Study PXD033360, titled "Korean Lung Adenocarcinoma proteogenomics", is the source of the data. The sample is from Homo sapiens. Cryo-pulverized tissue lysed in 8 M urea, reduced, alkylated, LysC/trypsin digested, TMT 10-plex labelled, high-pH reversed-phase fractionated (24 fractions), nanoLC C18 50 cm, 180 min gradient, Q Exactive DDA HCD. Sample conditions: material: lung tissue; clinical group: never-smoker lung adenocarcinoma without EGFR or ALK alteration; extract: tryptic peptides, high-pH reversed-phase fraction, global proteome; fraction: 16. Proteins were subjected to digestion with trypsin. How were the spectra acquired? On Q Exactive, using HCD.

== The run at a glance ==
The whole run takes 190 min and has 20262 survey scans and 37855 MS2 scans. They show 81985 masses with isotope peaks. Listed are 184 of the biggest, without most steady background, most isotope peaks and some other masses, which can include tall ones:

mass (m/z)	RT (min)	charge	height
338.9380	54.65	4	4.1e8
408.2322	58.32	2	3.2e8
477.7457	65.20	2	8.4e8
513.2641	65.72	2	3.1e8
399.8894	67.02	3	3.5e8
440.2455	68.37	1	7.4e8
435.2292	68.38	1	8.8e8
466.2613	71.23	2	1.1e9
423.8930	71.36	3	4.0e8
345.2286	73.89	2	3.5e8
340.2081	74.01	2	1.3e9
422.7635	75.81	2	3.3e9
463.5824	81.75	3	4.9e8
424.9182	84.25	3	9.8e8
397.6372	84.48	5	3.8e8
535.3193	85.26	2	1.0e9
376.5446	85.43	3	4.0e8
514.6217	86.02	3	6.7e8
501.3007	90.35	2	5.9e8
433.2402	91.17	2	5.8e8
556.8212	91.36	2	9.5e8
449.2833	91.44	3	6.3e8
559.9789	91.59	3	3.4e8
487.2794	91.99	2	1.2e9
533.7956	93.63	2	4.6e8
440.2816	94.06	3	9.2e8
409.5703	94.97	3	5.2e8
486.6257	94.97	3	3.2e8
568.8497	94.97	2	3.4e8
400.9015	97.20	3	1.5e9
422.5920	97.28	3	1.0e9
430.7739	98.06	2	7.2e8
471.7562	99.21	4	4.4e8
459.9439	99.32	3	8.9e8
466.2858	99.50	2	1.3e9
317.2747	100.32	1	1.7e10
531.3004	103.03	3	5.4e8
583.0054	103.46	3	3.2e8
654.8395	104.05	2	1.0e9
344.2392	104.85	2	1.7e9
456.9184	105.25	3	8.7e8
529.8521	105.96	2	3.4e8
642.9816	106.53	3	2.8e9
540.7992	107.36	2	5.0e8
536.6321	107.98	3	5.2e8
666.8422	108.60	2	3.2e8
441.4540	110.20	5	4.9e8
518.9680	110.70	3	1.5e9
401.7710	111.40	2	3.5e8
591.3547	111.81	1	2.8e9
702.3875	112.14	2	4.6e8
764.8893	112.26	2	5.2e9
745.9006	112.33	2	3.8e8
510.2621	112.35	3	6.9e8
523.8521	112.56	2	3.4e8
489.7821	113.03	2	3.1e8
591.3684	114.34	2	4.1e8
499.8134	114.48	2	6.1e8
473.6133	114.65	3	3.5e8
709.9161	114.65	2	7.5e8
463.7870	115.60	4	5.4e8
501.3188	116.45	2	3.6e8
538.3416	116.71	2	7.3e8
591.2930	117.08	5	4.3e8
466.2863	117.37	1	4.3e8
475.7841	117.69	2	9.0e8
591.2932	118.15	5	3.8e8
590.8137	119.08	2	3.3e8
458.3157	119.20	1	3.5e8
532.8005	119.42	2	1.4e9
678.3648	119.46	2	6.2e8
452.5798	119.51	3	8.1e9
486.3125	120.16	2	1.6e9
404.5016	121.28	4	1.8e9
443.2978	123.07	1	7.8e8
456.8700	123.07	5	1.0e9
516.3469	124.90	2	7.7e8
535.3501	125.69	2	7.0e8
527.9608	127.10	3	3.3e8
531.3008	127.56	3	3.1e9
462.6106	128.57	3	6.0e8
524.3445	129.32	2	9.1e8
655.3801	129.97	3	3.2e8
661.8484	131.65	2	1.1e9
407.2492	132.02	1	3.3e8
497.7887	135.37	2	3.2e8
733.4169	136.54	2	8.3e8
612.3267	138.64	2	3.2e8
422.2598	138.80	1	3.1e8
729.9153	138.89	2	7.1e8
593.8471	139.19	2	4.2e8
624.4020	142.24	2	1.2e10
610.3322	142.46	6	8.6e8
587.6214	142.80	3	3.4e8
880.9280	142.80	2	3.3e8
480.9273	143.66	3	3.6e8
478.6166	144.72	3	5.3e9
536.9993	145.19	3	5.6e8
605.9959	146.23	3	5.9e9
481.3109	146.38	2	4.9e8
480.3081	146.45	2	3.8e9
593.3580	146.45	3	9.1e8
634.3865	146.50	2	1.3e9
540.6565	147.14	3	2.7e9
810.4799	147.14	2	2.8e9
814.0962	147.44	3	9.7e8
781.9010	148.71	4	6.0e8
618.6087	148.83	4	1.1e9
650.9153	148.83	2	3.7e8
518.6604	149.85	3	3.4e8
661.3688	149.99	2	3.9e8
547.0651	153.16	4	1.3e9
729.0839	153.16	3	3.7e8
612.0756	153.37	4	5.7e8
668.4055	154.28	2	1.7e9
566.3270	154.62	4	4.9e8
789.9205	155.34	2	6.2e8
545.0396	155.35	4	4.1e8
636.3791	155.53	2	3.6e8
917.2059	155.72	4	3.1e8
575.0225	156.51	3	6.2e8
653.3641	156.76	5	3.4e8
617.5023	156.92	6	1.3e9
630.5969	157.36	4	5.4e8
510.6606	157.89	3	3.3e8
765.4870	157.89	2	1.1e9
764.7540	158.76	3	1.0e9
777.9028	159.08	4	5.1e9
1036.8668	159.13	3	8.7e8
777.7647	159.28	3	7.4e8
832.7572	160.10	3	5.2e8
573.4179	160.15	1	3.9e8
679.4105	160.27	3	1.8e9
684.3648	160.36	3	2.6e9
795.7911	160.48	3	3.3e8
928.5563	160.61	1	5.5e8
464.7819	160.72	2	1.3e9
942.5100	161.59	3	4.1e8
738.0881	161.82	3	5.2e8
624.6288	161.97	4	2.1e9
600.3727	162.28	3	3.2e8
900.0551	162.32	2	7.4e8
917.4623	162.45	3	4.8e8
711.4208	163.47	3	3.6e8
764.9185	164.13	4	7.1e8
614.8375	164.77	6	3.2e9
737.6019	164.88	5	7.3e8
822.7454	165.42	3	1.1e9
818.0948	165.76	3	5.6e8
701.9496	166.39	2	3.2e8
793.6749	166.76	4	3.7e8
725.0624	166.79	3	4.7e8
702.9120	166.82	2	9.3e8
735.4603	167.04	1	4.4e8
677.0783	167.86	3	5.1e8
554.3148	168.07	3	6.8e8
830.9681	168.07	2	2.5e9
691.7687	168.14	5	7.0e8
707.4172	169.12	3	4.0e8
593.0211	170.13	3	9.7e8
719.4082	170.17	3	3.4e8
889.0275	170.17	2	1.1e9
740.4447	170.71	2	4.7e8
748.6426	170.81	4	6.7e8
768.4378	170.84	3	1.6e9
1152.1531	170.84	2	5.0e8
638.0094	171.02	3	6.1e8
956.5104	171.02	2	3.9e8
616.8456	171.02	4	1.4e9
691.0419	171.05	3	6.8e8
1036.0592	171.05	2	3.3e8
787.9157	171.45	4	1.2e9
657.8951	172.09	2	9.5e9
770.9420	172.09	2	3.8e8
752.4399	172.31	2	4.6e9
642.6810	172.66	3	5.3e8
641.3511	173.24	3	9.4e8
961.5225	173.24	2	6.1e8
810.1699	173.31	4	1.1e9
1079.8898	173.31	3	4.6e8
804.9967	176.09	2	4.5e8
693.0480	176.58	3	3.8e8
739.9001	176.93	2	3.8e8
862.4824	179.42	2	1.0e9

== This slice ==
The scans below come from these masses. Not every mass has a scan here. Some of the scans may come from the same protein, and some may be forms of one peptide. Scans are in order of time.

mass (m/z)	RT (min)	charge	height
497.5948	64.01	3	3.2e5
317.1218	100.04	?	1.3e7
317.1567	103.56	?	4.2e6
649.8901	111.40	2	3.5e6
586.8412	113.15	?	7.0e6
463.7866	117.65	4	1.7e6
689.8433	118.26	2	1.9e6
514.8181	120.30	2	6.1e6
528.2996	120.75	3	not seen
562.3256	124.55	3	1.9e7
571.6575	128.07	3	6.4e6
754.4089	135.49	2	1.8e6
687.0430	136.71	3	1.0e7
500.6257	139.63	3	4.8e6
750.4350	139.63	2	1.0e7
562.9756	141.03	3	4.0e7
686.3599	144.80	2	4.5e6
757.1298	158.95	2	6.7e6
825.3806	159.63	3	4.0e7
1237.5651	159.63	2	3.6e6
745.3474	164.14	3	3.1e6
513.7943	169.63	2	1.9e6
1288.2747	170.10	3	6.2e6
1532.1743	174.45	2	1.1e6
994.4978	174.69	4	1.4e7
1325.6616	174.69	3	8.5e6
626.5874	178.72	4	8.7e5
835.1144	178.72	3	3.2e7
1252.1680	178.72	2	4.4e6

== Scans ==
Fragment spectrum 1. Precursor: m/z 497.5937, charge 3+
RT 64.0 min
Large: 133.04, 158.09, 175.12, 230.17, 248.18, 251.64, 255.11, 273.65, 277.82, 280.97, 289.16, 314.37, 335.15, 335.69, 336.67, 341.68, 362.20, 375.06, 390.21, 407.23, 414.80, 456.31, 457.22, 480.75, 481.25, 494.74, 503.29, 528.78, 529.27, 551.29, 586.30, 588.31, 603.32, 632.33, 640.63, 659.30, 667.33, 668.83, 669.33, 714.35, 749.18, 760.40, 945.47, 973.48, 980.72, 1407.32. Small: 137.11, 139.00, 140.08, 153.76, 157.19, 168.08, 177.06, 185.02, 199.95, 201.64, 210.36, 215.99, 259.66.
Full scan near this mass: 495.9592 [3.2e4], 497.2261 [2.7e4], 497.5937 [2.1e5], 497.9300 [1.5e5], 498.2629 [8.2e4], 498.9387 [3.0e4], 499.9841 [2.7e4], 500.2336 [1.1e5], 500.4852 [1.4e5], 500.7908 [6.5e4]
Identified fragments: 175.12 [y_1+] | 289.16 [y_2+] | 503.29 [y_4+] | 632.33 [y_5+] | 760.40 [y_6+] | 945.47 [y_8+] | 390.21 [b_1+] | 273.65 [b_2++] | 603.32 [b_3+] | 494.74 [b_6++] | 551.29 [b_7++] | 158.09 [y_1-NH3+] | 529.27 [b_2-NH3+] | 586.30 [b_3-NH3+] | 714.35 [b_4-NH3+] | 362.20 [a_1+] | 133.04 [imm(C(cam))] | 230.17 [whole tag]
Peptide call: [TMT6plex]-C[Carbamidomethyl]RGQQEITNR, probability 99%
Protein: Interferon-induced GTP-binding protein Mx2 (MX2, P20592)

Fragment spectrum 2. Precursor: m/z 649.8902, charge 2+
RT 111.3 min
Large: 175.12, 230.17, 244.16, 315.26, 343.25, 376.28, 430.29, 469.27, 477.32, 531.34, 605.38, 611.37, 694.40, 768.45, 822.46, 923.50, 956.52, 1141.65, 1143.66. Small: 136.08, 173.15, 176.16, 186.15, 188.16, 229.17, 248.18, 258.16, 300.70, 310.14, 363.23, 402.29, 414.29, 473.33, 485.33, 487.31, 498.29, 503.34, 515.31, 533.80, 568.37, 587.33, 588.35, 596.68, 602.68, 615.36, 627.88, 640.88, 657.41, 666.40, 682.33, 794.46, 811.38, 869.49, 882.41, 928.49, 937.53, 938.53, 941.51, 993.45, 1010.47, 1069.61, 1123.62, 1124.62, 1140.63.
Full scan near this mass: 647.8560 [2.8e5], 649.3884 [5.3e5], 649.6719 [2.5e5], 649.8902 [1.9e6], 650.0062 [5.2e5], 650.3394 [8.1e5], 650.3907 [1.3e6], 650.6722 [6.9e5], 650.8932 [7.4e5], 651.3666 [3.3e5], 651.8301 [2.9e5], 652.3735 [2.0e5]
Identified fragments: 376.28 [y_1+] | 477.32 [y_2+] | 605.38 [y_3+] | 768.45 [y_4+] | 869.49 [y_5+] | 956.52 [y_6+] | 343.25 [b_1+] | 430.29 [b_2+] | 531.34 [b_3+] | 694.40 [b_4+] | 822.46 [b_5+] | 923.50 [b_6+] | 588.35 [y_3-NH3+] | 315.26 [a_1+] | 402.29 [a_2+] | 503.34 [a_3+] | 666.40 [a_4+] | 794.46 [a_5+] | 640.88 [p-H2O++] | 136.08 [imm(Y)] | 230.17 [whole tag]
Peptide call: [TMT6plex]-LSTYQTK[TMT6plex], probability 99%
Protein: Fibrinogen gamma chain (FGG, P02679)

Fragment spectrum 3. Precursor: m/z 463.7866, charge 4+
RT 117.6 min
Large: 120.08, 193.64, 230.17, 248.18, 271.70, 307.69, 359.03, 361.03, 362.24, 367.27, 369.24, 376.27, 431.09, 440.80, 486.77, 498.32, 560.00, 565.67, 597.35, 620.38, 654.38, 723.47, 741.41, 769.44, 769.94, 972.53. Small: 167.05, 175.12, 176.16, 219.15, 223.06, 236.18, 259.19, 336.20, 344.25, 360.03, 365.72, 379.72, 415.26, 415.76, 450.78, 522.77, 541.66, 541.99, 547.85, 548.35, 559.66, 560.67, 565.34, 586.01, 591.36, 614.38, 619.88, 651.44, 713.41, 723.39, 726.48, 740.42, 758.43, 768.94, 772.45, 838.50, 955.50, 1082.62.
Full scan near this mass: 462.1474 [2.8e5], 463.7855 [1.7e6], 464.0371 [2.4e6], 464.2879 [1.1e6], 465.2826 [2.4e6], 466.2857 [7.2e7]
Identified fragments: 376.27 [y_1+] | 367.27 [y_2++] | 440.80 [y_3++] | 498.32 [y_4++] | 547.85 [y_5++] | 591.36 [y_6++] | 619.88 [y_7++] | 193.64 [b_1++] | 614.38 [b_3+] | 307.69 [b_3++] | 336.20 [b_4++] | 758.43 [b_5+] | 379.72 [b_5++] | 972.53 [b_7+] | 486.77 [b_7++] | 597.35 [b_3-NH3+] | 654.38 [b_4-NH3+] | 740.42 [b_5-H2O+] | 741.41 [b_5-NH3+] | 955.50 [b_7-NH3+] | 120.08 [imm(F)] | 230.17 [whole tag]
Peptide call: [TMT6plex]-RLDGSVDFK[TMT6plex]K[TMT6plex], probability 99%
Protein: Fibrinogen gamma chain (FGG, P02679)

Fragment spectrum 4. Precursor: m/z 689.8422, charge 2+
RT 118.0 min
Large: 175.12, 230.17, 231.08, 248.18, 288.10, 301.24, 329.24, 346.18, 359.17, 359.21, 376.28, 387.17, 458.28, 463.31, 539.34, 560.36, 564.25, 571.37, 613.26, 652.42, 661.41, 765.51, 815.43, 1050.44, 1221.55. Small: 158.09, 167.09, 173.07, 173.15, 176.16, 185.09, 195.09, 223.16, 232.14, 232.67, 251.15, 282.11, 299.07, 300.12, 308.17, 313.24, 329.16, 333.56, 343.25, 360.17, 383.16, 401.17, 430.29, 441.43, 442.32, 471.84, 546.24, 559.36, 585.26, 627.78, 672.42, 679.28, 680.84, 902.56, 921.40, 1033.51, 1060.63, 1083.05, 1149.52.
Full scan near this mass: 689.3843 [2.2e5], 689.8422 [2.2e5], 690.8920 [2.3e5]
Identified fragments: 175.12 [y_1+] | 232.14 [y_2+] | 346.18 [y_3+] | 564.25 [y_4+] | 679.28 [y_5+] | 921.40 [y_7+] | 1050.44 [y_8+] | 329.24 [b_1+] | 458.28 [b_2+] | 571.37 [b_3+] | 815.43 [b_5+] | 1033.51 [b_6+] | 158.09 [y_1-NH3+] | 329.16 [y_3-NH3+] | 546.24 [y_4-H2O+] | 301.24 [a_1+] | 430.29 [a_2+] | 680.84 [p-H2O++] | 230.17 [whole tag]
Peptide call: [TMT6plex]-VELEDW[Dioxidation]NGR, probability 90%
Protein: Fibrinogen gamma chain (FGG, P02679)

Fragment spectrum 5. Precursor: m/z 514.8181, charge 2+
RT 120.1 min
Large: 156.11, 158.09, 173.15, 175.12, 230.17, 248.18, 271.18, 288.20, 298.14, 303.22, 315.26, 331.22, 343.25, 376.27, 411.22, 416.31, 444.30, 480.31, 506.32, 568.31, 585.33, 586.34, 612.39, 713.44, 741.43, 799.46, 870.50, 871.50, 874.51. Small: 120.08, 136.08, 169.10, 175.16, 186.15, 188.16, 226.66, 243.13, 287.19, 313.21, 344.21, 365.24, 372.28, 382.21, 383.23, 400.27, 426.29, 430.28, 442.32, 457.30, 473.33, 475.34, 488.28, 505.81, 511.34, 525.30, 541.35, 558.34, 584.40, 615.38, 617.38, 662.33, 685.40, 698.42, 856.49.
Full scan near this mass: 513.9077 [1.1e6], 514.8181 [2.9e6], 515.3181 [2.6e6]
Identified fragments: 175.12 [y_1+] | 288.20 [y_2+] | 488.28 [y_4+] | 585.33 [y_5+] | 698.42 [y_6+] | 331.22 [b_1+] | 444.30 [b_2+] | 541.35 [b_3+] | 612.39 [b_4+] | 741.43 [b_5+] | 158.09 [y_1-NH3+] | 271.18 [y_2-NH3+] | 568.31 [y_5-NH3+] | 426.29 [b_2-H2O+] | 303.22 [a_1+] | 416.31 [a_2+] | 584.40 [a_4+] | 713.44 [a_5+] | 505.81 [p-H2O++] | 169.10 [int PA] | 243.13 [int EL] | 298.14 [int PAE] | 411.22 [int LPAE] | 230.17 [whole tag]
Peptide call: [TMT6plex]-TLPAELR, probability 99%
Protein: Protein mono-ADP-ribosyltransferase PARP10 (PARP10, Q53GL7)

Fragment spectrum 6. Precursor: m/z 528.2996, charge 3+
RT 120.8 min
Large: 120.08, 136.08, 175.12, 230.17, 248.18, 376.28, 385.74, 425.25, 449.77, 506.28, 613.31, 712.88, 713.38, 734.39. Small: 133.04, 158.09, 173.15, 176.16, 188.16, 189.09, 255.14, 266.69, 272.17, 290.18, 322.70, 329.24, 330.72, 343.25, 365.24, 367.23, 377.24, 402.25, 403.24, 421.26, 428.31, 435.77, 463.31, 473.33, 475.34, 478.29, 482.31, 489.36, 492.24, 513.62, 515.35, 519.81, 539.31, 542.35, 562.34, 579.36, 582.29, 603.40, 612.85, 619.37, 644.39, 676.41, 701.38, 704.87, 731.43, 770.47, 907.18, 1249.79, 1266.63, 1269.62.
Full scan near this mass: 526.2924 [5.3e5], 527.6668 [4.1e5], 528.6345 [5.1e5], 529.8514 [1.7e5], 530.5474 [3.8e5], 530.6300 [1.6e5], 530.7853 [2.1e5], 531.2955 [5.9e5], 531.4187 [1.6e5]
Identified fragments: 376.28 [y_1+] | 266.69 [y_2++] | 425.25 [y_5++] | 539.31 [y_7++] | 377.24 [b_1+] | 506.28 [b_2+] | 619.37 [b_3+] | 734.39 [b_4+] | 515.35 [y_2-NH3+] | 644.39 [y_3-NH3+] | 322.70 [y_3-NH3++] | 731.43 [y_4-NH3+] | 478.29 [a_2+] | 120.08 [imm(F)] | 230.17 [whole tag]
Peptide call: [TMT6plex]-FELDTSERK[TMT6plex], probability 98%
Protein: Dolichyl-diphosphooligosaccharide--protein glycosyltransferase subunit 2 (RPN2, P04844)

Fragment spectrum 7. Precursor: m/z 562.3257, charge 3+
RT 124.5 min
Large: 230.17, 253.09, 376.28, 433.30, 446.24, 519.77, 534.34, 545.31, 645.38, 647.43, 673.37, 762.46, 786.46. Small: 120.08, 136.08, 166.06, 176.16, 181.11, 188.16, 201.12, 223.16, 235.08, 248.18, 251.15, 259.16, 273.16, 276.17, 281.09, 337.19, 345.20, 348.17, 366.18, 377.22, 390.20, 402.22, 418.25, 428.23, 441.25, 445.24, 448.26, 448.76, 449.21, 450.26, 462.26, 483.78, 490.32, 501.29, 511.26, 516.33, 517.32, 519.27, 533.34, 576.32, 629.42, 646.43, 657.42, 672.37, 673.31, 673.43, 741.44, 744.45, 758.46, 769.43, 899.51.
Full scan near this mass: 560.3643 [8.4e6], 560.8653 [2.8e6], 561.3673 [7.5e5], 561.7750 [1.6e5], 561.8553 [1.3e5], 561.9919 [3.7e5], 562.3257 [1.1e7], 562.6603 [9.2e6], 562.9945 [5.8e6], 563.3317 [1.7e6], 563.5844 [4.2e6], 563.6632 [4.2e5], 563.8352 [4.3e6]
Identified fragments: 376.28 [y_1+] | 433.30 [y_2+] | 534.34 [y_3+] | 647.43 [y_4+] | 762.46 [y_5+] | 899.51 [y_6+] | 450.26 [y_6++] | 345.20 [b_1+] | 446.24 [b_2+] | 545.31 [b_3+] | 673.37 [b_4+] | 786.46 [b_5+] | 462.26 [b_6++] | 519.77 [b_7++] | 576.32 [b_8++] | 516.33 [y_3-H2O+] | 259.16 [y_3-NH3++] | 629.42 [y_4-H2O+] | 744.45 [y_5-H2O+] | 441.25 [y_6-H2O++] | 428.23 [b_2-H2O+] | 769.43 [b_5-NH3+] | 511.26 [b_7-NH3++] | 418.25 [a_2+] | 517.32 [a_3+] | 645.38 [a_4+] | 758.46 [a_5+] | 201.12 [int TV] | 223.16 [int IH-CO] | 251.15 [int IH] | 253.09 [int HD] | 366.18 [int IHD] | 230.17 [whole tag]
Peptide call: [TMT6plex]-DTVQIHDITGK[TMT6plex], probability 99%
Protein: Fibrinogen gamma chain (FGG, P02679)

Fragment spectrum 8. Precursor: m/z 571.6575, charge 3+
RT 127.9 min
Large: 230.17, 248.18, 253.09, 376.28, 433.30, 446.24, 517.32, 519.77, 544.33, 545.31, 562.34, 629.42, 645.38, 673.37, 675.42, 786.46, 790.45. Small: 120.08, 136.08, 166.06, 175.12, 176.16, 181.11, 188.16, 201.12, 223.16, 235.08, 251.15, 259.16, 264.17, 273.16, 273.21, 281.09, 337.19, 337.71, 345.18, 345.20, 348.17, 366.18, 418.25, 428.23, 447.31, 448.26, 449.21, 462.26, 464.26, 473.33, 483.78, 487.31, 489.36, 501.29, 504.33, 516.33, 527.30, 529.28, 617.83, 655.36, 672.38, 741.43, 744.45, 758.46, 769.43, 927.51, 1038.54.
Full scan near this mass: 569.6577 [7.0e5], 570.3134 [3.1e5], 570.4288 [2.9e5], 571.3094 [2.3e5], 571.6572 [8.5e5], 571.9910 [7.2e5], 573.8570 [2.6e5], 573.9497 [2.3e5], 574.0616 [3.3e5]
Against scan 7, this peptide measures about 28.00 Da heavier. The peaks in common include scan 7's b_2+, b_3+, b_4+, b_5+, b_6++, b_7++, y_1+ and y_2+. Moved by the same mass, divided by the ion's charge: that scan's y_3+ to 562.34, y_4+ to 675.42, y_5+ to 790.45, y_6+ to 927.51, y_6++ to 464.26.
Identified fragments: 376.28 [y_1+] | 433.30 [y_2+] | 562.34 [y_3+] | 675.42 [y_4+] | 790.45 [y_5+] | 927.51 [y_6+] | 464.26 [y_6++] | 345.20 [b_1+] | 446.24 [b_2+] | 545.31 [b_3+] | 673.37 [b_4+] | 786.46 [b_5+] | 462.26 [b_6++] | 1038.54 [b_7+] | 519.77 [b_7++] | 544.33 [y_3-H2O+] | 273.16 [y_3-NH3++] | 428.23 [b_2-H2O+] | 527.30 [b_3-H2O+] | 655.36 [b_4-H2O+] | 769.43 [b_5-NH3+] | 418.25 [a_2+] | 517.32 [a_3+] | 645.38 [a_4+] | 758.46 [a_5+] | 201.12 [int TV] | 223.16 [int IH-CO] | 251.15 [int IH] | 253.09 [int HD] | 366.18 [int IHD] | 230.17 [whole tag]
Peptide call: [TMT6plex]-DTVQIHDIT[Formyl]GK[TMT6plex], probability 90%
Protein: Fibrinogen gamma chain (FGG, P02679)

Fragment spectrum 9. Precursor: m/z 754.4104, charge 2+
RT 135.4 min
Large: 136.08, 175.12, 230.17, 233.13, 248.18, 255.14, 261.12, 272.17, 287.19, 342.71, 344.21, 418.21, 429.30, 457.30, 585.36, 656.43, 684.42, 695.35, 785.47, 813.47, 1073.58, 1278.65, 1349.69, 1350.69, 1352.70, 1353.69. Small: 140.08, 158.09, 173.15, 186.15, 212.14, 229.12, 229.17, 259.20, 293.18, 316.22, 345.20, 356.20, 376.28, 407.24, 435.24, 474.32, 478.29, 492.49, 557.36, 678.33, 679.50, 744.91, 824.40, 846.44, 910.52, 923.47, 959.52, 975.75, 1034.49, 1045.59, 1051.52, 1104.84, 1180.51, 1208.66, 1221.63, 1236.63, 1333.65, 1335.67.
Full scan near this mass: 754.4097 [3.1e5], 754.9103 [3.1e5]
Identified fragments: 175.12 [y_1+] | 272.17 [y_2+] | 435.24 [y_3+] | 695.35 [y_5+] | 824.40 [y_6+] | 923.47 [y_7+] | 1051.52 [y_8+] | 1221.63 [y_10+] | 287.19 [b_1+] | 344.21 [b_2+] | 457.30 [b_3+] | 585.36 [b_4+] | 684.42 [b_5+] | 813.47 [b_6+] | 910.52 [b_7+] | 1073.58 [b_8+] | 158.09 [y_1-NH3+] | 255.14 [y_2-NH3+] | 418.21 [y_3-NH3+] | 678.33 [y_5-NH3+] | 1034.49 [y_8-NH3+] | 259.20 [a_1+] | 316.22 [a_2+] | 429.30 [a_3+] | 557.36 [a_4+] | 656.43 [a_5+] | 785.47 [a_6+] | 1045.59 [a_8+] | 229.12 [int VE] | 233.13 [int PY-CO] | 261.12 [int PY] | 136.08 [imm(Y)] | 230.17 [whole tag]
Peptide call: [TMT6plex]-GGLQVEPYYPR, probability 99%
Protein: Matrix metalloproteinase-28 (MMP28, Q9H239)

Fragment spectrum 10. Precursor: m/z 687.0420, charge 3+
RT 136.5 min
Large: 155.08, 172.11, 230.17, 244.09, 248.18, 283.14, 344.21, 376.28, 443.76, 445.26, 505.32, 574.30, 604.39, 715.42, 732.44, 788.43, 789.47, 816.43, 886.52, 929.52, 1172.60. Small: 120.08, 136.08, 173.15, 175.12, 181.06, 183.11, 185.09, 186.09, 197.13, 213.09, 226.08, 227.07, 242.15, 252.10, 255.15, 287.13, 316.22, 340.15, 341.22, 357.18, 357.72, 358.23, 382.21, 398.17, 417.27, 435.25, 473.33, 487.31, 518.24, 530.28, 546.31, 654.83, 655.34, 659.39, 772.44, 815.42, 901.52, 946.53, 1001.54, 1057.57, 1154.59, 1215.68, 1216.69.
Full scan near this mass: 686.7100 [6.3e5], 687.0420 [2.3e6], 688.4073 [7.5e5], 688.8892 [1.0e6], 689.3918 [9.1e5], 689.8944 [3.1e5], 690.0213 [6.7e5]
Identified fragments: 376.28 [y_1+] | 505.32 [y_2+] | 604.39 [y_3+] | 732.44 [y_4+] | 789.47 [y_5+] | 886.52 [y_6+] | 443.76 [y_6++] | 1001.54 [y_7+] | 344.21 [b_1+] | 445.26 [b_2+] | 574.30 [b_3+] | 816.43 [b_5+] | 929.52 [b_6+] | 1057.57 [b_7+] | 1172.60 [b_8+] | 487.31 [y_2-H2O+] | 715.42 [y_4-NH3+] | 357.72 [y_4-H2O++] | 772.44 [y_5-NH3+] | 435.25 [y_6-NH3++] | 1154.59 [b_8-H2O+] | 316.22 [a_1+] | 417.27 [a_2+] | 546.31 [a_3+] | 788.43 [a_5+] | 901.52 [a_6+] | 155.08 [int PG] | 185.09 [int DP-CO] | 186.09 [int GQ] | 213.09 [int DP] | 242.15 [int LQ] | 244.09 [int QD] | 283.14 [int PGQ] | 357.18 [int LQD] | 382.21 [int PGQV] | 398.17 [int QDPG] | 230.17 [whole tag]
Peptide call: [TMT6plex]-NTELELQDPGQVEK[TMT6plex] via the M+1 peak, probability 99%
Protein: Interferon-induced GTP-binding protein Mx2 (MX2, P20592)

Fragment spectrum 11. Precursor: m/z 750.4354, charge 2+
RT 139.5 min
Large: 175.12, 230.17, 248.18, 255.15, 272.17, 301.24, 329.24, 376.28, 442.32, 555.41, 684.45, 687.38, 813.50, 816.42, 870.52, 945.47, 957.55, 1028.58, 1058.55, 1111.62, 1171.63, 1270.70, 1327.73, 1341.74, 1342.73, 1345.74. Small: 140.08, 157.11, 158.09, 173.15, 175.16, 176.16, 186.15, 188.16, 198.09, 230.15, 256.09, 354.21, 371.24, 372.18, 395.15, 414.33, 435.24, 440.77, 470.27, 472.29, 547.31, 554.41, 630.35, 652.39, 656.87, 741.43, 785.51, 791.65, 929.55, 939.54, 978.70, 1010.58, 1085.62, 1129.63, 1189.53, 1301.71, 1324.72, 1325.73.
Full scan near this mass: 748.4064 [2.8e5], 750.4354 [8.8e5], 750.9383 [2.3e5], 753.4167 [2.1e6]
Identified fragments: 175.12 [y_1+] | 272.17 [y_2+] | 371.24 [y_3+] | 472.29 [y_4+] | 630.35 [y_6+] | 687.38 [y_7+] | 816.42 [y_8+] | 945.47 [y_9+] | 1058.55 [y_10+] | 1171.63 [y_11+] | 329.24 [b_1+] | 442.32 [b_2+] | 555.41 [b_3+] | 684.45 [b_4+] | 813.50 [b_5+] | 870.52 [b_6+] | 957.55 [b_7+] | 1028.58 [b_8+] | 1129.63 [b_9+] | 157.11 [y_1-H2O+] | 158.09 [y_1-NH3+] | 255.15 [y_2-NH3+] | 354.21 [y_3-NH3+] | 939.54 [b_7-H2O+] | 1010.58 [b_8-H2O+] | 1111.62 [b_9-H2O+] | 301.24 [a_1+] | 414.33 [a_2+] | 929.55 [a_7+] | 741.43 [p-H2O++] | 372.18 [int LEE] | 230.17 [whole tag]
Peptide call: [TMT6plex]-VLLEEGSATVPR, probability 99%
Protein: Interferon-induced GTP-binding protein Mx2 (MX2, P20592)

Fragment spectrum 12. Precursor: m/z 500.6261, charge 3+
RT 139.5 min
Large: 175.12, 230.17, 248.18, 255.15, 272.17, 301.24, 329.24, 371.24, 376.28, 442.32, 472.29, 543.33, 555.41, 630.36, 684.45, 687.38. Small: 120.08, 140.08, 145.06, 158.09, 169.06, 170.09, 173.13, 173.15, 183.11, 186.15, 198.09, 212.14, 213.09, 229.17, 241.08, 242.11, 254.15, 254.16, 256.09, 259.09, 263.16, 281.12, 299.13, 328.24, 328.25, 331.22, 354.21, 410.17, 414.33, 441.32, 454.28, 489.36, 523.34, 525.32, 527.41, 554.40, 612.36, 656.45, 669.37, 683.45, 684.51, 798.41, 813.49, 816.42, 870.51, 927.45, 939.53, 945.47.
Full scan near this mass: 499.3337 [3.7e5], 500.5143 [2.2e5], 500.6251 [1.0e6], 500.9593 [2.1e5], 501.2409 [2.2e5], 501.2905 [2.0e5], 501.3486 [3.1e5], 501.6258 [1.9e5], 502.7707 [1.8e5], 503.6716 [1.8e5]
The same neutral mass as scan 11, in a different charge state and at about the same time. Shared peaks include that scan's y_1+, y_2+, y_3+, y_4+, y_6+, y_7+, y_8+ and y_9+.
Identified fragments: 175.12 [y_1+] | 272.17 [y_2+] | 371.24 [y_3+] | 472.29 [y_4+] | 543.33 [y_5+] | 630.36 [y_6+] | 687.38 [y_7+] | 816.42 [y_8+] | 945.47 [y_9+] | 329.24 [b_1+] | 442.32 [b_2+] | 555.41 [b_3+] | 684.45 [b_4+] | 813.49 [b_5+] | 870.51 [b_6+] | 158.09 [y_1-NH3+] | 254.16 [y_2-H2O+] | 255.15 [y_2-NH3+] | 354.21 [y_3-NH3+] | 454.28 [y_4-H2O+] | 525.32 [y_5-H2O+] | 263.16 [y_5-H2O++] | 669.37 [y_7-H2O+] | 798.41 [y_8-H2O+] | 927.45 [y_9-H2O+] | 939.53 [b_7-H2O+] | 301.24 [a_1+] | 414.33 [a_2+] | 527.41 [a_3+] | 656.45 [a_4+] | 145.06 [int GS] | 241.08 [int EE-H2O] | 259.09 [int EE] | 230.17 [whole tag]
Peptide call: [TMT6plex]-VLLEEGSATVPR, probability 99%
Protein: Interferon-induced GTP-binding protein Mx2 (MX2, P20592)

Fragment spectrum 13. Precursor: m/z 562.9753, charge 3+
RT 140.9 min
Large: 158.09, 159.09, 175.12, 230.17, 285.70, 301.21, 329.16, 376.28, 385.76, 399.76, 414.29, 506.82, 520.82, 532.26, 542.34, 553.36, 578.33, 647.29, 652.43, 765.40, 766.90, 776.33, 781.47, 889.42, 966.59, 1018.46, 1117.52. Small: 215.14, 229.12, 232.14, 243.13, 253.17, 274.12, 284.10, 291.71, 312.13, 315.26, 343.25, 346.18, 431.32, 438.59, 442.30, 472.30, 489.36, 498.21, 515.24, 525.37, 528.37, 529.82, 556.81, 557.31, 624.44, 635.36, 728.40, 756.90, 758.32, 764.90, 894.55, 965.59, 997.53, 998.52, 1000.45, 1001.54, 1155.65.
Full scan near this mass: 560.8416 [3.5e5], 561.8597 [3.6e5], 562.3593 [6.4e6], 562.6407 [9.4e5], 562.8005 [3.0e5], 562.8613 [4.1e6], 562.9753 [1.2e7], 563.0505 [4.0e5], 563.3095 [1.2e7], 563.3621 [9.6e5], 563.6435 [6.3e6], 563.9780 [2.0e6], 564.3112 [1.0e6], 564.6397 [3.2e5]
Compared with scan 4, the neutral mass is about 308.23 Da heavier. Recurring here: scan 4's y_1+, y_2+ and y_3+.
Identified fragments: 175.12 [y_1+] | 232.14 [y_2+] | 346.18 [y_3+] | 532.26 [y_4+] | 647.29 [y_5+] | 776.33 [y_6+] | 889.42 [y_7+] | 1018.46 [y_8+] | 1117.52 [y_9+] | 301.21 [b_1+] | 414.29 [b_2+] | 285.70 [b_3++] | 399.76 [b_5++] | 520.82 [b_7++] | 1155.65 [b_8+] | 578.33 [b_8++] | 728.40 [b_10++] | 756.90 [b_11++] | 158.09 [y_1-NH3+] | 329.16 [y_3-NH3+] | 515.24 [y_4-NH3+] | 758.32 [y_6-H2O+] | 1000.45 [y_8-H2O+] | 553.36 [b_3-NH3+] | 652.43 [b_4-NH3+] | 781.47 [b_5-NH3+] | 894.55 [b_6-NH3+] | 215.14 [int EL-CO] | 229.12 [int VE] | 243.13 [int EL] | 159.09 [imm(W)] | 230.17 [whole tag]
Peptide call: [TMT6plex]-ALRVELEDWNGR, probability 99%
Protein: Fibrinogen gamma chain (FGG, P02679)

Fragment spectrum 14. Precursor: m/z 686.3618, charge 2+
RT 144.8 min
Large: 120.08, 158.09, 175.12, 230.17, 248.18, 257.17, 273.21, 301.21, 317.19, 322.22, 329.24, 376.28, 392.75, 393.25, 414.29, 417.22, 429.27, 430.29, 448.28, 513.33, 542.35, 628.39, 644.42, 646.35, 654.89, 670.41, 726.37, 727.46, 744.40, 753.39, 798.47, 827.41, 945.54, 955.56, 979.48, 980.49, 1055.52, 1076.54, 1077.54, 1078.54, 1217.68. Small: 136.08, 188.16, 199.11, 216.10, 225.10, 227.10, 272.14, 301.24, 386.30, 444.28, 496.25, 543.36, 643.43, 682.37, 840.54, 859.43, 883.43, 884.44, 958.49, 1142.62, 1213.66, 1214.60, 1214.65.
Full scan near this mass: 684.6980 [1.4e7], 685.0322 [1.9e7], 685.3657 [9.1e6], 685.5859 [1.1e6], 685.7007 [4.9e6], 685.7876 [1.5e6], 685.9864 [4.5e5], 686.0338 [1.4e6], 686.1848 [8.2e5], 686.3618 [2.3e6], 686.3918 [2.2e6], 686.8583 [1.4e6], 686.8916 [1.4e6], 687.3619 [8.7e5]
Identified fragments: 175.12 [y_1+] | 317.19 [y_3+] | 646.35 [y_6+] | 301.21 [b_1+] | 448.28 [b_2+] | 726.37 [b_4+] | 827.41 [b_5+] | 1055.52 [b_7+] | 158.09 [y_1-NH3+] | 273.21 [a_1+] | 120.08 [imm(F)] | 136.08 [imm(Y)] | 230.17 [whole tag]
Peptide call: [TMT6plex]-AFYDTLDAAR, probability 99%
Protein: Protein mono-ADP-ribosyltransferase PARP10 (PARP10, Q53GL7)

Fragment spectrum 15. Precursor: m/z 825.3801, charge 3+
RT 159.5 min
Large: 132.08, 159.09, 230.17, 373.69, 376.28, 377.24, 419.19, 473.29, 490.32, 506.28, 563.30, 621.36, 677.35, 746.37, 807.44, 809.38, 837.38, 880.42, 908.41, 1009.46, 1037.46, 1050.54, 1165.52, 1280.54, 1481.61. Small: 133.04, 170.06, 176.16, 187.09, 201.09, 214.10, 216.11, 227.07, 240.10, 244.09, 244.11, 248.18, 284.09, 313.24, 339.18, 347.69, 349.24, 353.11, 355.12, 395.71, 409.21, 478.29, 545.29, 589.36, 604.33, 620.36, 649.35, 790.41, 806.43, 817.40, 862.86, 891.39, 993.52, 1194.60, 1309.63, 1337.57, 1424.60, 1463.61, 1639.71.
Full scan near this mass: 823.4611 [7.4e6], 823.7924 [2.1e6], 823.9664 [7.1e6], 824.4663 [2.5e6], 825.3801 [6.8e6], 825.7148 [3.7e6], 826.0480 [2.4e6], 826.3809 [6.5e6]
Identified fragments: 376.28 [y_1+] | 490.32 [y_2+] | 621.36 [y_3+] | 807.44 [y_4+] | 993.52 [y_5+] | 1050.54 [y_6+] | 1194.60 [y_8+] | 1309.63 [y_9+] | 377.24 [b_1+] | 506.28 [b_2+] | 563.30 [b_3+] | 677.35 [b_4+] | 837.38 [b_5+] | 908.41 [b_6+] | 1037.46 [b_7+] | 1165.52 [b_8+] | 1280.54 [b_9+] | 1337.57 [b_10+] | 1424.60 [b_11+] | 1481.61 [b_12+] | 473.29 [y_2-NH3+] | 604.33 [y_3-NH3+] | 790.41 [y_4-NH3+] | 395.71 [y_4-NH3++] | 545.29 [b_3-H2O+] | 891.39 [b_6-NH3+] | 1463.61 [b_12-H2O+] | 349.24 [a_1+] | 478.29 [a_2+] | 649.35 [a_4+] | 809.38 [a_5+] | 880.42 [a_6+] | 1009.46 [a_7+] | 201.09 [int AE] | 216.11 [int GW-CO] | 244.09 [int QD] | 244.11 [int GW] | 133.04 [imm(C(cam))] | 159.09 [imm(W)] | 230.17 [whole tag]
Peptide call: [TMT6plex]-FEGNC[Carbamidomethyl]AEQDGSGWWMNK[TMT6plex], probability 99%
Protein: Fibrinogen gamma chain (FGG, P02679)

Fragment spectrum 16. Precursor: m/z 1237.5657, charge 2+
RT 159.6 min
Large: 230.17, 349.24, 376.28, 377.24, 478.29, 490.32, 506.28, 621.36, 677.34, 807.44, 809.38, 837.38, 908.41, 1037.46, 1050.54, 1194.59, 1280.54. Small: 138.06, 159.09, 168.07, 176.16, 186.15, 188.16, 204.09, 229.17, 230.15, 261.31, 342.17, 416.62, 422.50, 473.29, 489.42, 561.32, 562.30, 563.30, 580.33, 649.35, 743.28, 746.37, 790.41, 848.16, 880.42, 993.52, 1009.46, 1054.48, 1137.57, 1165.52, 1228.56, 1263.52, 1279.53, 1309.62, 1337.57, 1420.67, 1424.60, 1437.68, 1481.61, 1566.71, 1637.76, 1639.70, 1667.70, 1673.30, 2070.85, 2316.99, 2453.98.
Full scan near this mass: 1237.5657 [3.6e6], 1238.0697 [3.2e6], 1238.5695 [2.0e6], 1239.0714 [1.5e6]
Same neutral mass as scan 15, at another charge and at about the same time. Recurring here: that scan's y_1+, y_2+, y_3+, y_4+, y_5+, y_6+, y_8+ and y_9+.
Identified fragments: 376.28 [y_1+] | 490.32 [y_2+] | 621.36 [y_3+] | 807.44 [y_4+] | 993.52 [y_5+] | 1050.54 [y_6+] | 1137.57 [y_7+] | 1194.59 [y_8+] | 1309.62 [y_9+] | 1437.68 [y_10+] | 1566.71 [y_11+] | 1637.76 [y_12+] | 377.24 [b_1+] | 506.28 [b_2+] | 563.30 [b_3+] | 677.34 [b_4+] | 837.38 [b_5+] | 908.41 [b_6+] | 1037.46 [b_7+] | 1165.52 [b_8+] | 1280.54 [b_9+] | 1337.57 [b_10+] | 1424.60 [b_11+] | 1481.61 [b_12+] | 1667.70 [b_13+] | 473.29 [y_2-NH3+] | 790.41 [y_4-NH3+] | 1263.52 [b_9-NH3+] | 349.24 [a_1+] | 478.29 [a_2+] | 649.35 [a_4+] | 809.38 [a_5+] | 880.42 [a_6+] | 1009.46 [a_7+] | 1639.70 [a_13+] | 1228.56 [p-H2O++] | 159.09 [imm(W)] | 230.17 [whole tag]
Peptide call: [TMT6plex]-FEGNC[Carbamidomethyl]AEQDGSGWWMNK[TMT6plex], probability 99%
Protein: Fibrinogen gamma chain (FGG, P02679)

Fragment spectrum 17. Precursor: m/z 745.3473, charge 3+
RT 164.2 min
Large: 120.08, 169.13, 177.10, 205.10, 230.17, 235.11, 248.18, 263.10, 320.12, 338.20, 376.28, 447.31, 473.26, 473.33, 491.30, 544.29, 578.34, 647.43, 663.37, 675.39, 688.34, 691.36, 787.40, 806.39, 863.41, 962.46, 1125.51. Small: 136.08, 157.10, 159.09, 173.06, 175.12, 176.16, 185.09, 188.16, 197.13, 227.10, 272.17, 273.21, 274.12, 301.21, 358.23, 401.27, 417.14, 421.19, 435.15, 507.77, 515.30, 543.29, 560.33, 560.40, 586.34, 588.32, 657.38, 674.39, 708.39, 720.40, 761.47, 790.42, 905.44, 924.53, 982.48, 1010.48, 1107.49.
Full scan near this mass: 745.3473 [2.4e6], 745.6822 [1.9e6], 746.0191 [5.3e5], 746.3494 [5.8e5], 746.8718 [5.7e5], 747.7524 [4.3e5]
Identified fragments: 376.28 [y_1+] | 491.30 [y_2+] | 578.34 [y_3+] | 675.39 [y_4+] | 338.20 [y_4++] | 790.42 [y_5+] | 905.44 [y_6+] | 962.46 [y_7+] | 301.21 [b_1+] | 358.23 [b_2+] | 473.26 [b_3+] | 544.29 [b_4+] | 691.36 [b_5+] | 806.39 [b_6+] | 863.41 [b_7+] | 1010.48 [b_8+] | 1125.51 [b_9+] | 560.33 [y_3-H2O+] | 657.38 [y_4-H2O+] | 1107.49 [b_9-H2O+] | 273.21 [a_1+] | 663.37 [a_5+] | 982.48 [a_8+] | 157.10 [int PS-CO] | 173.06 [int GD] | 177.10 [int GF-CO] | 185.09 [int PS] | 205.10 [int GF] | 235.11 [int FD-CO] | 263.10 [int FD] | 320.12 [int FDG] | 435.15 [int DGFD] | 120.08 [imm(F)] | 230.17 [whole tag]
Peptide call: [TMT6plex]-AGDAFDGFDFGDDPSDK[TMT6plex], probability 99%
Protein: Fibrinogen gamma chain (FGG, P02679)

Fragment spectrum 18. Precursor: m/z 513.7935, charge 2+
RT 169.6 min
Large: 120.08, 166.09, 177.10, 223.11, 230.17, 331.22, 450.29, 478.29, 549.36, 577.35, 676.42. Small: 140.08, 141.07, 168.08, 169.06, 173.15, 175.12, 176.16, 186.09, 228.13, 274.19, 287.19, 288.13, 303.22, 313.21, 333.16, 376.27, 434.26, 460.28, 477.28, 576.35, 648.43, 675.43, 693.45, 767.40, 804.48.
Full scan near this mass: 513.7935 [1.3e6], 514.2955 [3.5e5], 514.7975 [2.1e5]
Identified fragments: 166.09 [y_1+] | 223.11 [y_2+] | 331.22 [b_1+] | 478.29 [b_2+] | 577.35 [b_3+] | 676.42 [b_4+] | 804.48 [b_5+] | 333.16 [y_3-H2O+] | 460.28 [b_2-H2O+] | 303.22 [a_1+] | 450.29 [a_2+] | 549.36 [a_3+] | 648.43 [a_4+] | 186.09 [int QG] | 228.13 [int VQ] | 120.08 [imm(F)] | 230.17 [whole tag]
Peptide call: [TMT6plex]-TFVVQGF, probability 99%
Protein: Glutamate dehydrogenase 1, mitochondrial (GLUD1, P00367) (or a close relative)

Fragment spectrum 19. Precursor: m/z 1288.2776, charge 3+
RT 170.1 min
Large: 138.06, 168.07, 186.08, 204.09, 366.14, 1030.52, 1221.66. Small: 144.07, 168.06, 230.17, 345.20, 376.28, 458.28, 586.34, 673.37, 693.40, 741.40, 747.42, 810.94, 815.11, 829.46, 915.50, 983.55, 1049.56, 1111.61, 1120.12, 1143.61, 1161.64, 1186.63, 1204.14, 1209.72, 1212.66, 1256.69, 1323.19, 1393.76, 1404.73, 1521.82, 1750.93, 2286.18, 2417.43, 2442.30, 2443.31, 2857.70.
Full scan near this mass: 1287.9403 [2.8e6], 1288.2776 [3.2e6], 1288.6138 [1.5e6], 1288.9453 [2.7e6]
Identified fragments: 376.28 [y_1+] | 983.55 [y_6+] | 1209.72 [y_8+] | 345.20 [b_1+] | 458.28 [b_2+] | 586.34 [b_3+] | 673.37 [b_4+] | 915.50 [b_6+] | 1030.52 [b_7+] | 1143.61 [b_8+] | 1256.69 [b_9+] | 1393.76 [b_10+] | 1521.82 [b_11+] | 810.94 [b_12++] | 829.46 [y_5-NH3+] | 138.06 [HexNAc fragment] | 144.07 [HexNAc fragment] | 168.07 [HexNAc-2H2O] | 186.08 [HexNAc-H2O] | 204.09 [HexNAc] | 366.14 [HexHexNAc] | 1120.12 [Y0++] | 1221.66 [Y1++] | 1323.19 [Y2++] | 2442.30 [Y1+] | 230.17 [whole tag] | 2443.31 [Y1+ isotope]
Peptide call: [TMT6plex]-DLQSLEDILHQVEN[Glycan:HexNAc4Hex5]K[TMT6plex] via the M+1 peak, probability 90%
Protein: Fibrinogen gamma chain (FGG, P02679)

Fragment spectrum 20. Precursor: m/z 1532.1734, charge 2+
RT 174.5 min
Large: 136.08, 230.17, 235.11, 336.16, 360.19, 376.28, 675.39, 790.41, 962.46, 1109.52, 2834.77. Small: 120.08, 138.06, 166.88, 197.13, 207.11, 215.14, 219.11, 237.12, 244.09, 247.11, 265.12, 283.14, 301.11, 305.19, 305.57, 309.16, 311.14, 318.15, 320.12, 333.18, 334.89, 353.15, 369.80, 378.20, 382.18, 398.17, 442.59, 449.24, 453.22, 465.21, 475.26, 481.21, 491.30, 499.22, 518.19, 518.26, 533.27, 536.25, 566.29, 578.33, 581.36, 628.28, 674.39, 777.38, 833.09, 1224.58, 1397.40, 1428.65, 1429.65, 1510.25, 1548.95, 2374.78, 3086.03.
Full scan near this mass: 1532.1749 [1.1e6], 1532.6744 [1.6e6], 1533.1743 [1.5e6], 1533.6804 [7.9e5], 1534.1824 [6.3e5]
Against scan 17, this peptide measures about 829.31 Da heavier. The peaks in common include that scan's y_1+, y_2+, y_3+, y_4+, y_5+ and y_7+.
Identified fragments: 376.28 [y_1+] | 491.30 [y_2+] | 578.33 [y_3+] | 675.39 [y_4+] | 790.41 [y_5+] | 962.46 [y_7+] | 1109.52 [y_8+] | 1428.65 [y_11+] | 215.14 [b_2+] | 378.20 [b_3+] | 449.24 [b_4+] | 197.13 [b_2-H2O+] | 360.19 [b_3-H2O+] | 207.11 [int YA-CO] | 219.11 [int FA] | 235.11 [int YA] | 237.12 [int TY-CO] | 244.09 [int GDA] | 247.11 [int TY-H2O] | 265.12 [int TY] | 283.14 [int YF-CO] | 301.11 [int AGGD] | 311.14 [int YF] | 318.15 [int TYA-H2O] | 320.12 [int FDG] | 336.16 [int TYA] | 382.18 [int AYF] | 398.17 [int YAY] | 453.22 [int AYFA] | 499.22 [int TYAY] | 120.08 [imm(F)] | 136.08 [imm(Y)] | 230.17 [whole tag] | 1429.65 [y_11+ isotope]
Peptide call: LTYAYFAGGDAGDAFDGFDFGDDPSDK[TMT6plex], probability 90%
Protein: Fibrinogen gamma chain (FGG, P02679)

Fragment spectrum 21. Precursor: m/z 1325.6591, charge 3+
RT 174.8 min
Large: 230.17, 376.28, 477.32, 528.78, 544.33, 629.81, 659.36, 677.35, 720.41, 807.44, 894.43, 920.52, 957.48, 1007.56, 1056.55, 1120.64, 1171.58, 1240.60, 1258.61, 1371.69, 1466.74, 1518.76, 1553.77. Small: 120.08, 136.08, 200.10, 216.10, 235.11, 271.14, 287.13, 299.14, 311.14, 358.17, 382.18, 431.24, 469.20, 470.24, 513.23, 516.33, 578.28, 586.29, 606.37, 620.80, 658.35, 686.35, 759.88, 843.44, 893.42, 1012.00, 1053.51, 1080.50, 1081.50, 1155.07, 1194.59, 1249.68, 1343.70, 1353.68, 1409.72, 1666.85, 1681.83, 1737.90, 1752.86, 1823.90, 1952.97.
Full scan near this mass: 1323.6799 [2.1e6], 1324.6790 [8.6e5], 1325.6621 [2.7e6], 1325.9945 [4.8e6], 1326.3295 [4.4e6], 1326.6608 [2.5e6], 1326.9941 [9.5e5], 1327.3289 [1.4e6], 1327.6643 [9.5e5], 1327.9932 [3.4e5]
Identified fragments: 376.28 [y_1+] | 477.32 [y_2+] | 606.37 [y_3+] | 720.41 [y_4+] | 807.44 [y_5+] | 920.52 [y_6+] | 1007.56 [y_7+] | 1120.64 [y_8+] | 1249.68 [y_9+] | 1409.72 [y_10+] | 1466.74 [y_11+] | 1553.77 [y_12+] | 1666.85 [y_13+] | 1737.90 [y_14+] | 1952.97 [y_16+] | 431.24 [b_2+] | 544.33 [b_3+] | 659.36 [b_4+] | 843.44 [b_6+] | 957.48 [b_7+] | 1056.55 [b_8+] | 1171.58 [b_9+] | 1258.61 [b_10+] | 1371.69 [b_11+] | 1518.76 [b_12+] | 1681.83 [b_13+] | 1752.86 [b_14+] | 1823.90 [b_15+] | 1240.60 [b_10-H2O+] | 1353.68 [b_11-H2O+] | 516.33 [a_3+] | 1343.70 [a_11+] | 200.10 [int AQ] | 216.10 [int SQ] | 235.11 [int YA] | 271.14 [int AAQ] | 287.13 [int QAS] | 299.14 [int PSN] | 311.14 [int FY] | 358.17 [int AQAS] | 382.18 [int FYA] | 513.23 [int PSNVD] | 120.08 [imm(F)] | 136.08 [imm(Y)] | 230.17 [whole tag]
Peptide call: [TMT6plex]-SNLDPSNVDSLFYAAQASQALSGC[Carbamidomethyl]EISISNETK[TMT6plex], probability 99%
Protein: Dolichyl-diphosphooligosaccharide--protein glycosyltransferase subunit 2 (RPN2, P04844)

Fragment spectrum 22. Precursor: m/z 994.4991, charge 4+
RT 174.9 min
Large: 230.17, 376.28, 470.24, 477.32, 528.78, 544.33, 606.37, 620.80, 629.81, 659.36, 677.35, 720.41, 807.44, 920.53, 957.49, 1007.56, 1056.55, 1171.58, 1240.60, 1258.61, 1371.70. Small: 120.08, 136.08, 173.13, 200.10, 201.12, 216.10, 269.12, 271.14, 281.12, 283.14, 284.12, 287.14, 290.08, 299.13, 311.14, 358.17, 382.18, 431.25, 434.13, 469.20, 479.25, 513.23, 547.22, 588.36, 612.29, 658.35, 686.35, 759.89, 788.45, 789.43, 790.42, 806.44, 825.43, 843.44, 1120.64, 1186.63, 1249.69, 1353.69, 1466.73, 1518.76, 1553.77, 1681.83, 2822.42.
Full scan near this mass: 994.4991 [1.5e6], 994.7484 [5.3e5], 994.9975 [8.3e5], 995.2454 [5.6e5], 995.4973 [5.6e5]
The same neutral mass as scan 21, in a different charge state and at about the same time. Shared peaks include scan 21's y_4+, y_5+, y_6+, y_7+, y_8+, y_9+, y_11+ and y_12+.
Identified fragments: 376.28 [y_1+] | 477.32 [y_2+] | 606.37 [y_3+] | 720.41 [y_4+] | 807.44 [y_5+] | 920.53 [y_6+] | 1007.56 [y_7+] | 1120.64 [y_8+] | 1249.69 [y_9+] | 1466.73 [y_11+] | 1553.77 [y_12+] | 431.25 [b_2+] | 544.33 [b_3+] | 659.36 [b_4+] | 843.44 [b_6+] | 957.49 [b_7+] | 1056.55 [b_8+] | 1171.58 [b_9+] | 1258.61 [b_10+] | 1371.70 [b_11+] | 1518.76 [b_12+] | 1681.83 [b_13+] | 588.36 [y_3-H2O+] | 789.43 [y_5-H2O+] | 790.42 [y_5-NH3+] | 825.43 [b_6-H2O+] | 1240.60 [b_10-H2O+] | 1353.69 [b_11-H2O+] | 173.13 [int SL-CO] | 200.10 [int AQ] | 201.12 [int SL] | 216.10 [int SQ] | 269.12 [int QAS-H2O] | 271.14 [int AAQ] | 281.12 [int PSN-H2O] | 283.14 [int FY-CO] | 287.14 [int QAS] | 290.08 [int C[Carbamidomethyl]E] | 299.13 [int PSN] | 311.14 [int FY] | 358.17 [int AQAS] | 382.18 [int FYA] | 434.13 [int SGC[Carbamidomethyl]E] | 513.23 [int PSNVD] | 120.08 [imm(F)] | 136.08 [imm(Y)] | 230.17 [whole tag]
Peptide call: [TMT6plex]-SNLDPSNVDSLFYAAQASQALSGC[Carbamidomethyl]EISISNETK[TMT6plex], probability 99%
Protein: Dolichyl-diphosphooligosaccharide--protein glycosyltransferase subunit 2 (RPN2, P04844)

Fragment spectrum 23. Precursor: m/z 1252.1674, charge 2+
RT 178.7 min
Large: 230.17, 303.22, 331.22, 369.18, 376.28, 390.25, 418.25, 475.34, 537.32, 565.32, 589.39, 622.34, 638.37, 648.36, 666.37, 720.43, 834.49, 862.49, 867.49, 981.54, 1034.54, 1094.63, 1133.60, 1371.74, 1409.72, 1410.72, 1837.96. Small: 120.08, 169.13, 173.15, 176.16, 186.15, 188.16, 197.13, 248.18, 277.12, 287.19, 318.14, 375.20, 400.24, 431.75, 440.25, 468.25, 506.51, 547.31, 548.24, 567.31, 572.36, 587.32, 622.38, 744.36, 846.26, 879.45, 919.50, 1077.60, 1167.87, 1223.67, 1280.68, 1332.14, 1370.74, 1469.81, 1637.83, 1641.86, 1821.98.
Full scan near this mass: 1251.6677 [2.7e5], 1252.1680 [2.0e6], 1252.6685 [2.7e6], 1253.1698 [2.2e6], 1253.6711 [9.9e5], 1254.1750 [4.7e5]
Identified fragments: 376.28 [y_1+] | 475.34 [y_2+] | 589.39 [y_3+] | 720.43 [y_4+] | 867.49 [y_5+] | 981.54 [y_6+] | 1094.63 [y_7+] | 1223.67 [y_8+] | 1370.74 [y_9+] | 1469.81 [y_10+] | 1641.86 [y_12+] | 1837.96 [y_14+] | 331.22 [b_1+] | 418.25 [b_2+] | 565.32 [b_3+] | 666.37 [b_4+] | 862.49 [b_6+] | 919.50 [b_7+] | 1034.54 [b_8+] | 1133.60 [b_9+] | 1280.68 [b_10+] | 1409.72 [b_11+] | 572.36 [y_3-NH3+] | 1077.60 [y_7-NH3+] | 400.24 [b_2-H2O+] | 547.31 [b_3-H2O+] | 648.36 [b_4-H2O+] | 303.22 [a_1+] | 390.25 [a_2+] | 537.32 [a_3+] | 638.37 [a_4+] | 834.49 [a_6+] | 169.13 [int PV-CO] | 197.13 [int PV] | 277.12 [int FE] | 369.18 [int PVGD] | 375.20 [int LNF] | 468.25 [int PVGDV] | 120.08 [imm(F)] | 230.17 [whole tag] | 1410.72 [b_11+ isotope]
Peptide call: [TMT6plex]-TSFTPVGDVFELNFMNVK[TMT6plex], probability 99%
Protein: Dolichyl-diphosphooligosaccharide--protein glycosyltransferase subunit 2 (RPN2, P04844)

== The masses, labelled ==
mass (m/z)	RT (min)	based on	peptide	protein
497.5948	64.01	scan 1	[TMT6plex]-C[Carbamidomethyl]RGQQEITNR	MX2
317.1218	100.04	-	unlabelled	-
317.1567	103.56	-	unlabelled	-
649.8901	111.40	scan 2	[TMT6plex]-LSTYQTK[TMT6plex]	FGG
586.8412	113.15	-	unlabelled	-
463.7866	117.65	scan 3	[TMT6plex]-RLDGSVDFK[TMT6plex]K[TMT6plex]	FGG
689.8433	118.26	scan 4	[TMT6plex]-VELEDW[Dioxidation]NGR	FGG
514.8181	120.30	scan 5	[TMT6plex]-TLPAELR	PARP10
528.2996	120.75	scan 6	[TMT6plex]-FELDTSERK[TMT6plex]	RPN2
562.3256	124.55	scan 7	[TMT6plex]-DTVQIHDITGK[TMT6plex]	FGG
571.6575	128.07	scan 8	[TMT6plex]-DTVQIHDIT[Formyl]GK[TMT6plex]	FGG
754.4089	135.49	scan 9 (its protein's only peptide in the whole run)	[TMT6plex]-GGLQVEPYYPR	MMP28 (rests on one peptide)
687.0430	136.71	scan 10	[TMT6plex]-NTELELQDPGQVEK[TMT6plex] via the M+1 peak	MX2
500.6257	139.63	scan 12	[TMT6plex]-VLLEEGSATVPR	MX2
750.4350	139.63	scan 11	[TMT6plex]-VLLEEGSATVPR	MX2
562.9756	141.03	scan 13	[TMT6plex]-ALRVELEDWNGR	FGG
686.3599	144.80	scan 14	[TMT6plex]-AFYDTLDAAR	PARP10
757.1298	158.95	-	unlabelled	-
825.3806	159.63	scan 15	[TMT6plex]-FEGNC[Carbamidomethyl]AEQDGSGWWMNK[TMT6plex]	FGG
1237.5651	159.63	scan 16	[TMT6plex]-FEGNC[Carbamidomethyl]AEQDGSGWWMNK[TMT6plex]	FGG
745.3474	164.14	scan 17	[TMT6plex]-AGDAFDGFDFGDDPSDK[TMT6plex]	FGG
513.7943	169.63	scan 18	[TMT6plex]-TFVVQGF	GLUD1 (or a close relative)
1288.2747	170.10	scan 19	[TMT6plex]-DLQSLEDILHQVEN[Glycan:HexNAc4Hex5]K[TMT6plex] via the M+1 peak	FGG
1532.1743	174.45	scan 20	LTYAYFAGGDAGDAFDGFDFGDDPSDK[TMT6plex]	FGG
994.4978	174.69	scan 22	[TMT6plex]-SNLDPSNVDSLFYAAQASQALSGC[Carbamidomethyl]EISISNETK[TMT6plex]	RPN2
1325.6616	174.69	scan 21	[TMT6plex]-SNLDPSNVDSLFYAAQASQALSGC[Carbamidomethyl]EISISNETK[TMT6plex]	RPN2
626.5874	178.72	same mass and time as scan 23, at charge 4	[TMT6plex]-TSFTPVGDVFELNFMNVK[TMT6plex]	RPN2
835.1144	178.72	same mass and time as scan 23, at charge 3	[TMT6plex]-TSFTPVGDVFELNFMNVK[TMT6plex]	RPN2
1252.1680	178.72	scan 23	[TMT6plex]-TSFTPVGDVFELNFMNVK[TMT6plex]	RPN2

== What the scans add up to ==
- Scans 1, 10, 11 and 12: 3 peptides of Interferon-induced GTP-binding protein Mx2 (MX2, P20592). These scans cover residues 175-188, 327-336 and 358-369 of its 715 residues.
- Scans 2, 3, 4, 7, 8, 13, 15, 16, 17, 19 and 20: 9 peptides of Fibrinogen gamma chain (FGG, P02679). These scans cover residues 55-61, 65-79, 167-177, 223-232, 271-282, 302-328 and 348-364 of its 453 residues.
- Scans 5 and 14: 2 peptides of Protein mono-ADP-ribosyltransferase PARP10 (PARP10, Q53GL7). These scans cover residues 745-751 and 836-845 of its 1025 residues.
- Scans 6, 21, 22 and 23: 3 peptides of Dolichyl-diphosphooligosaccharide--protein glycosyltransferase subunit 2 (RPN2, P04844). These scans cover residues 77-109, 323-340 and 461-469 of its 631 residues.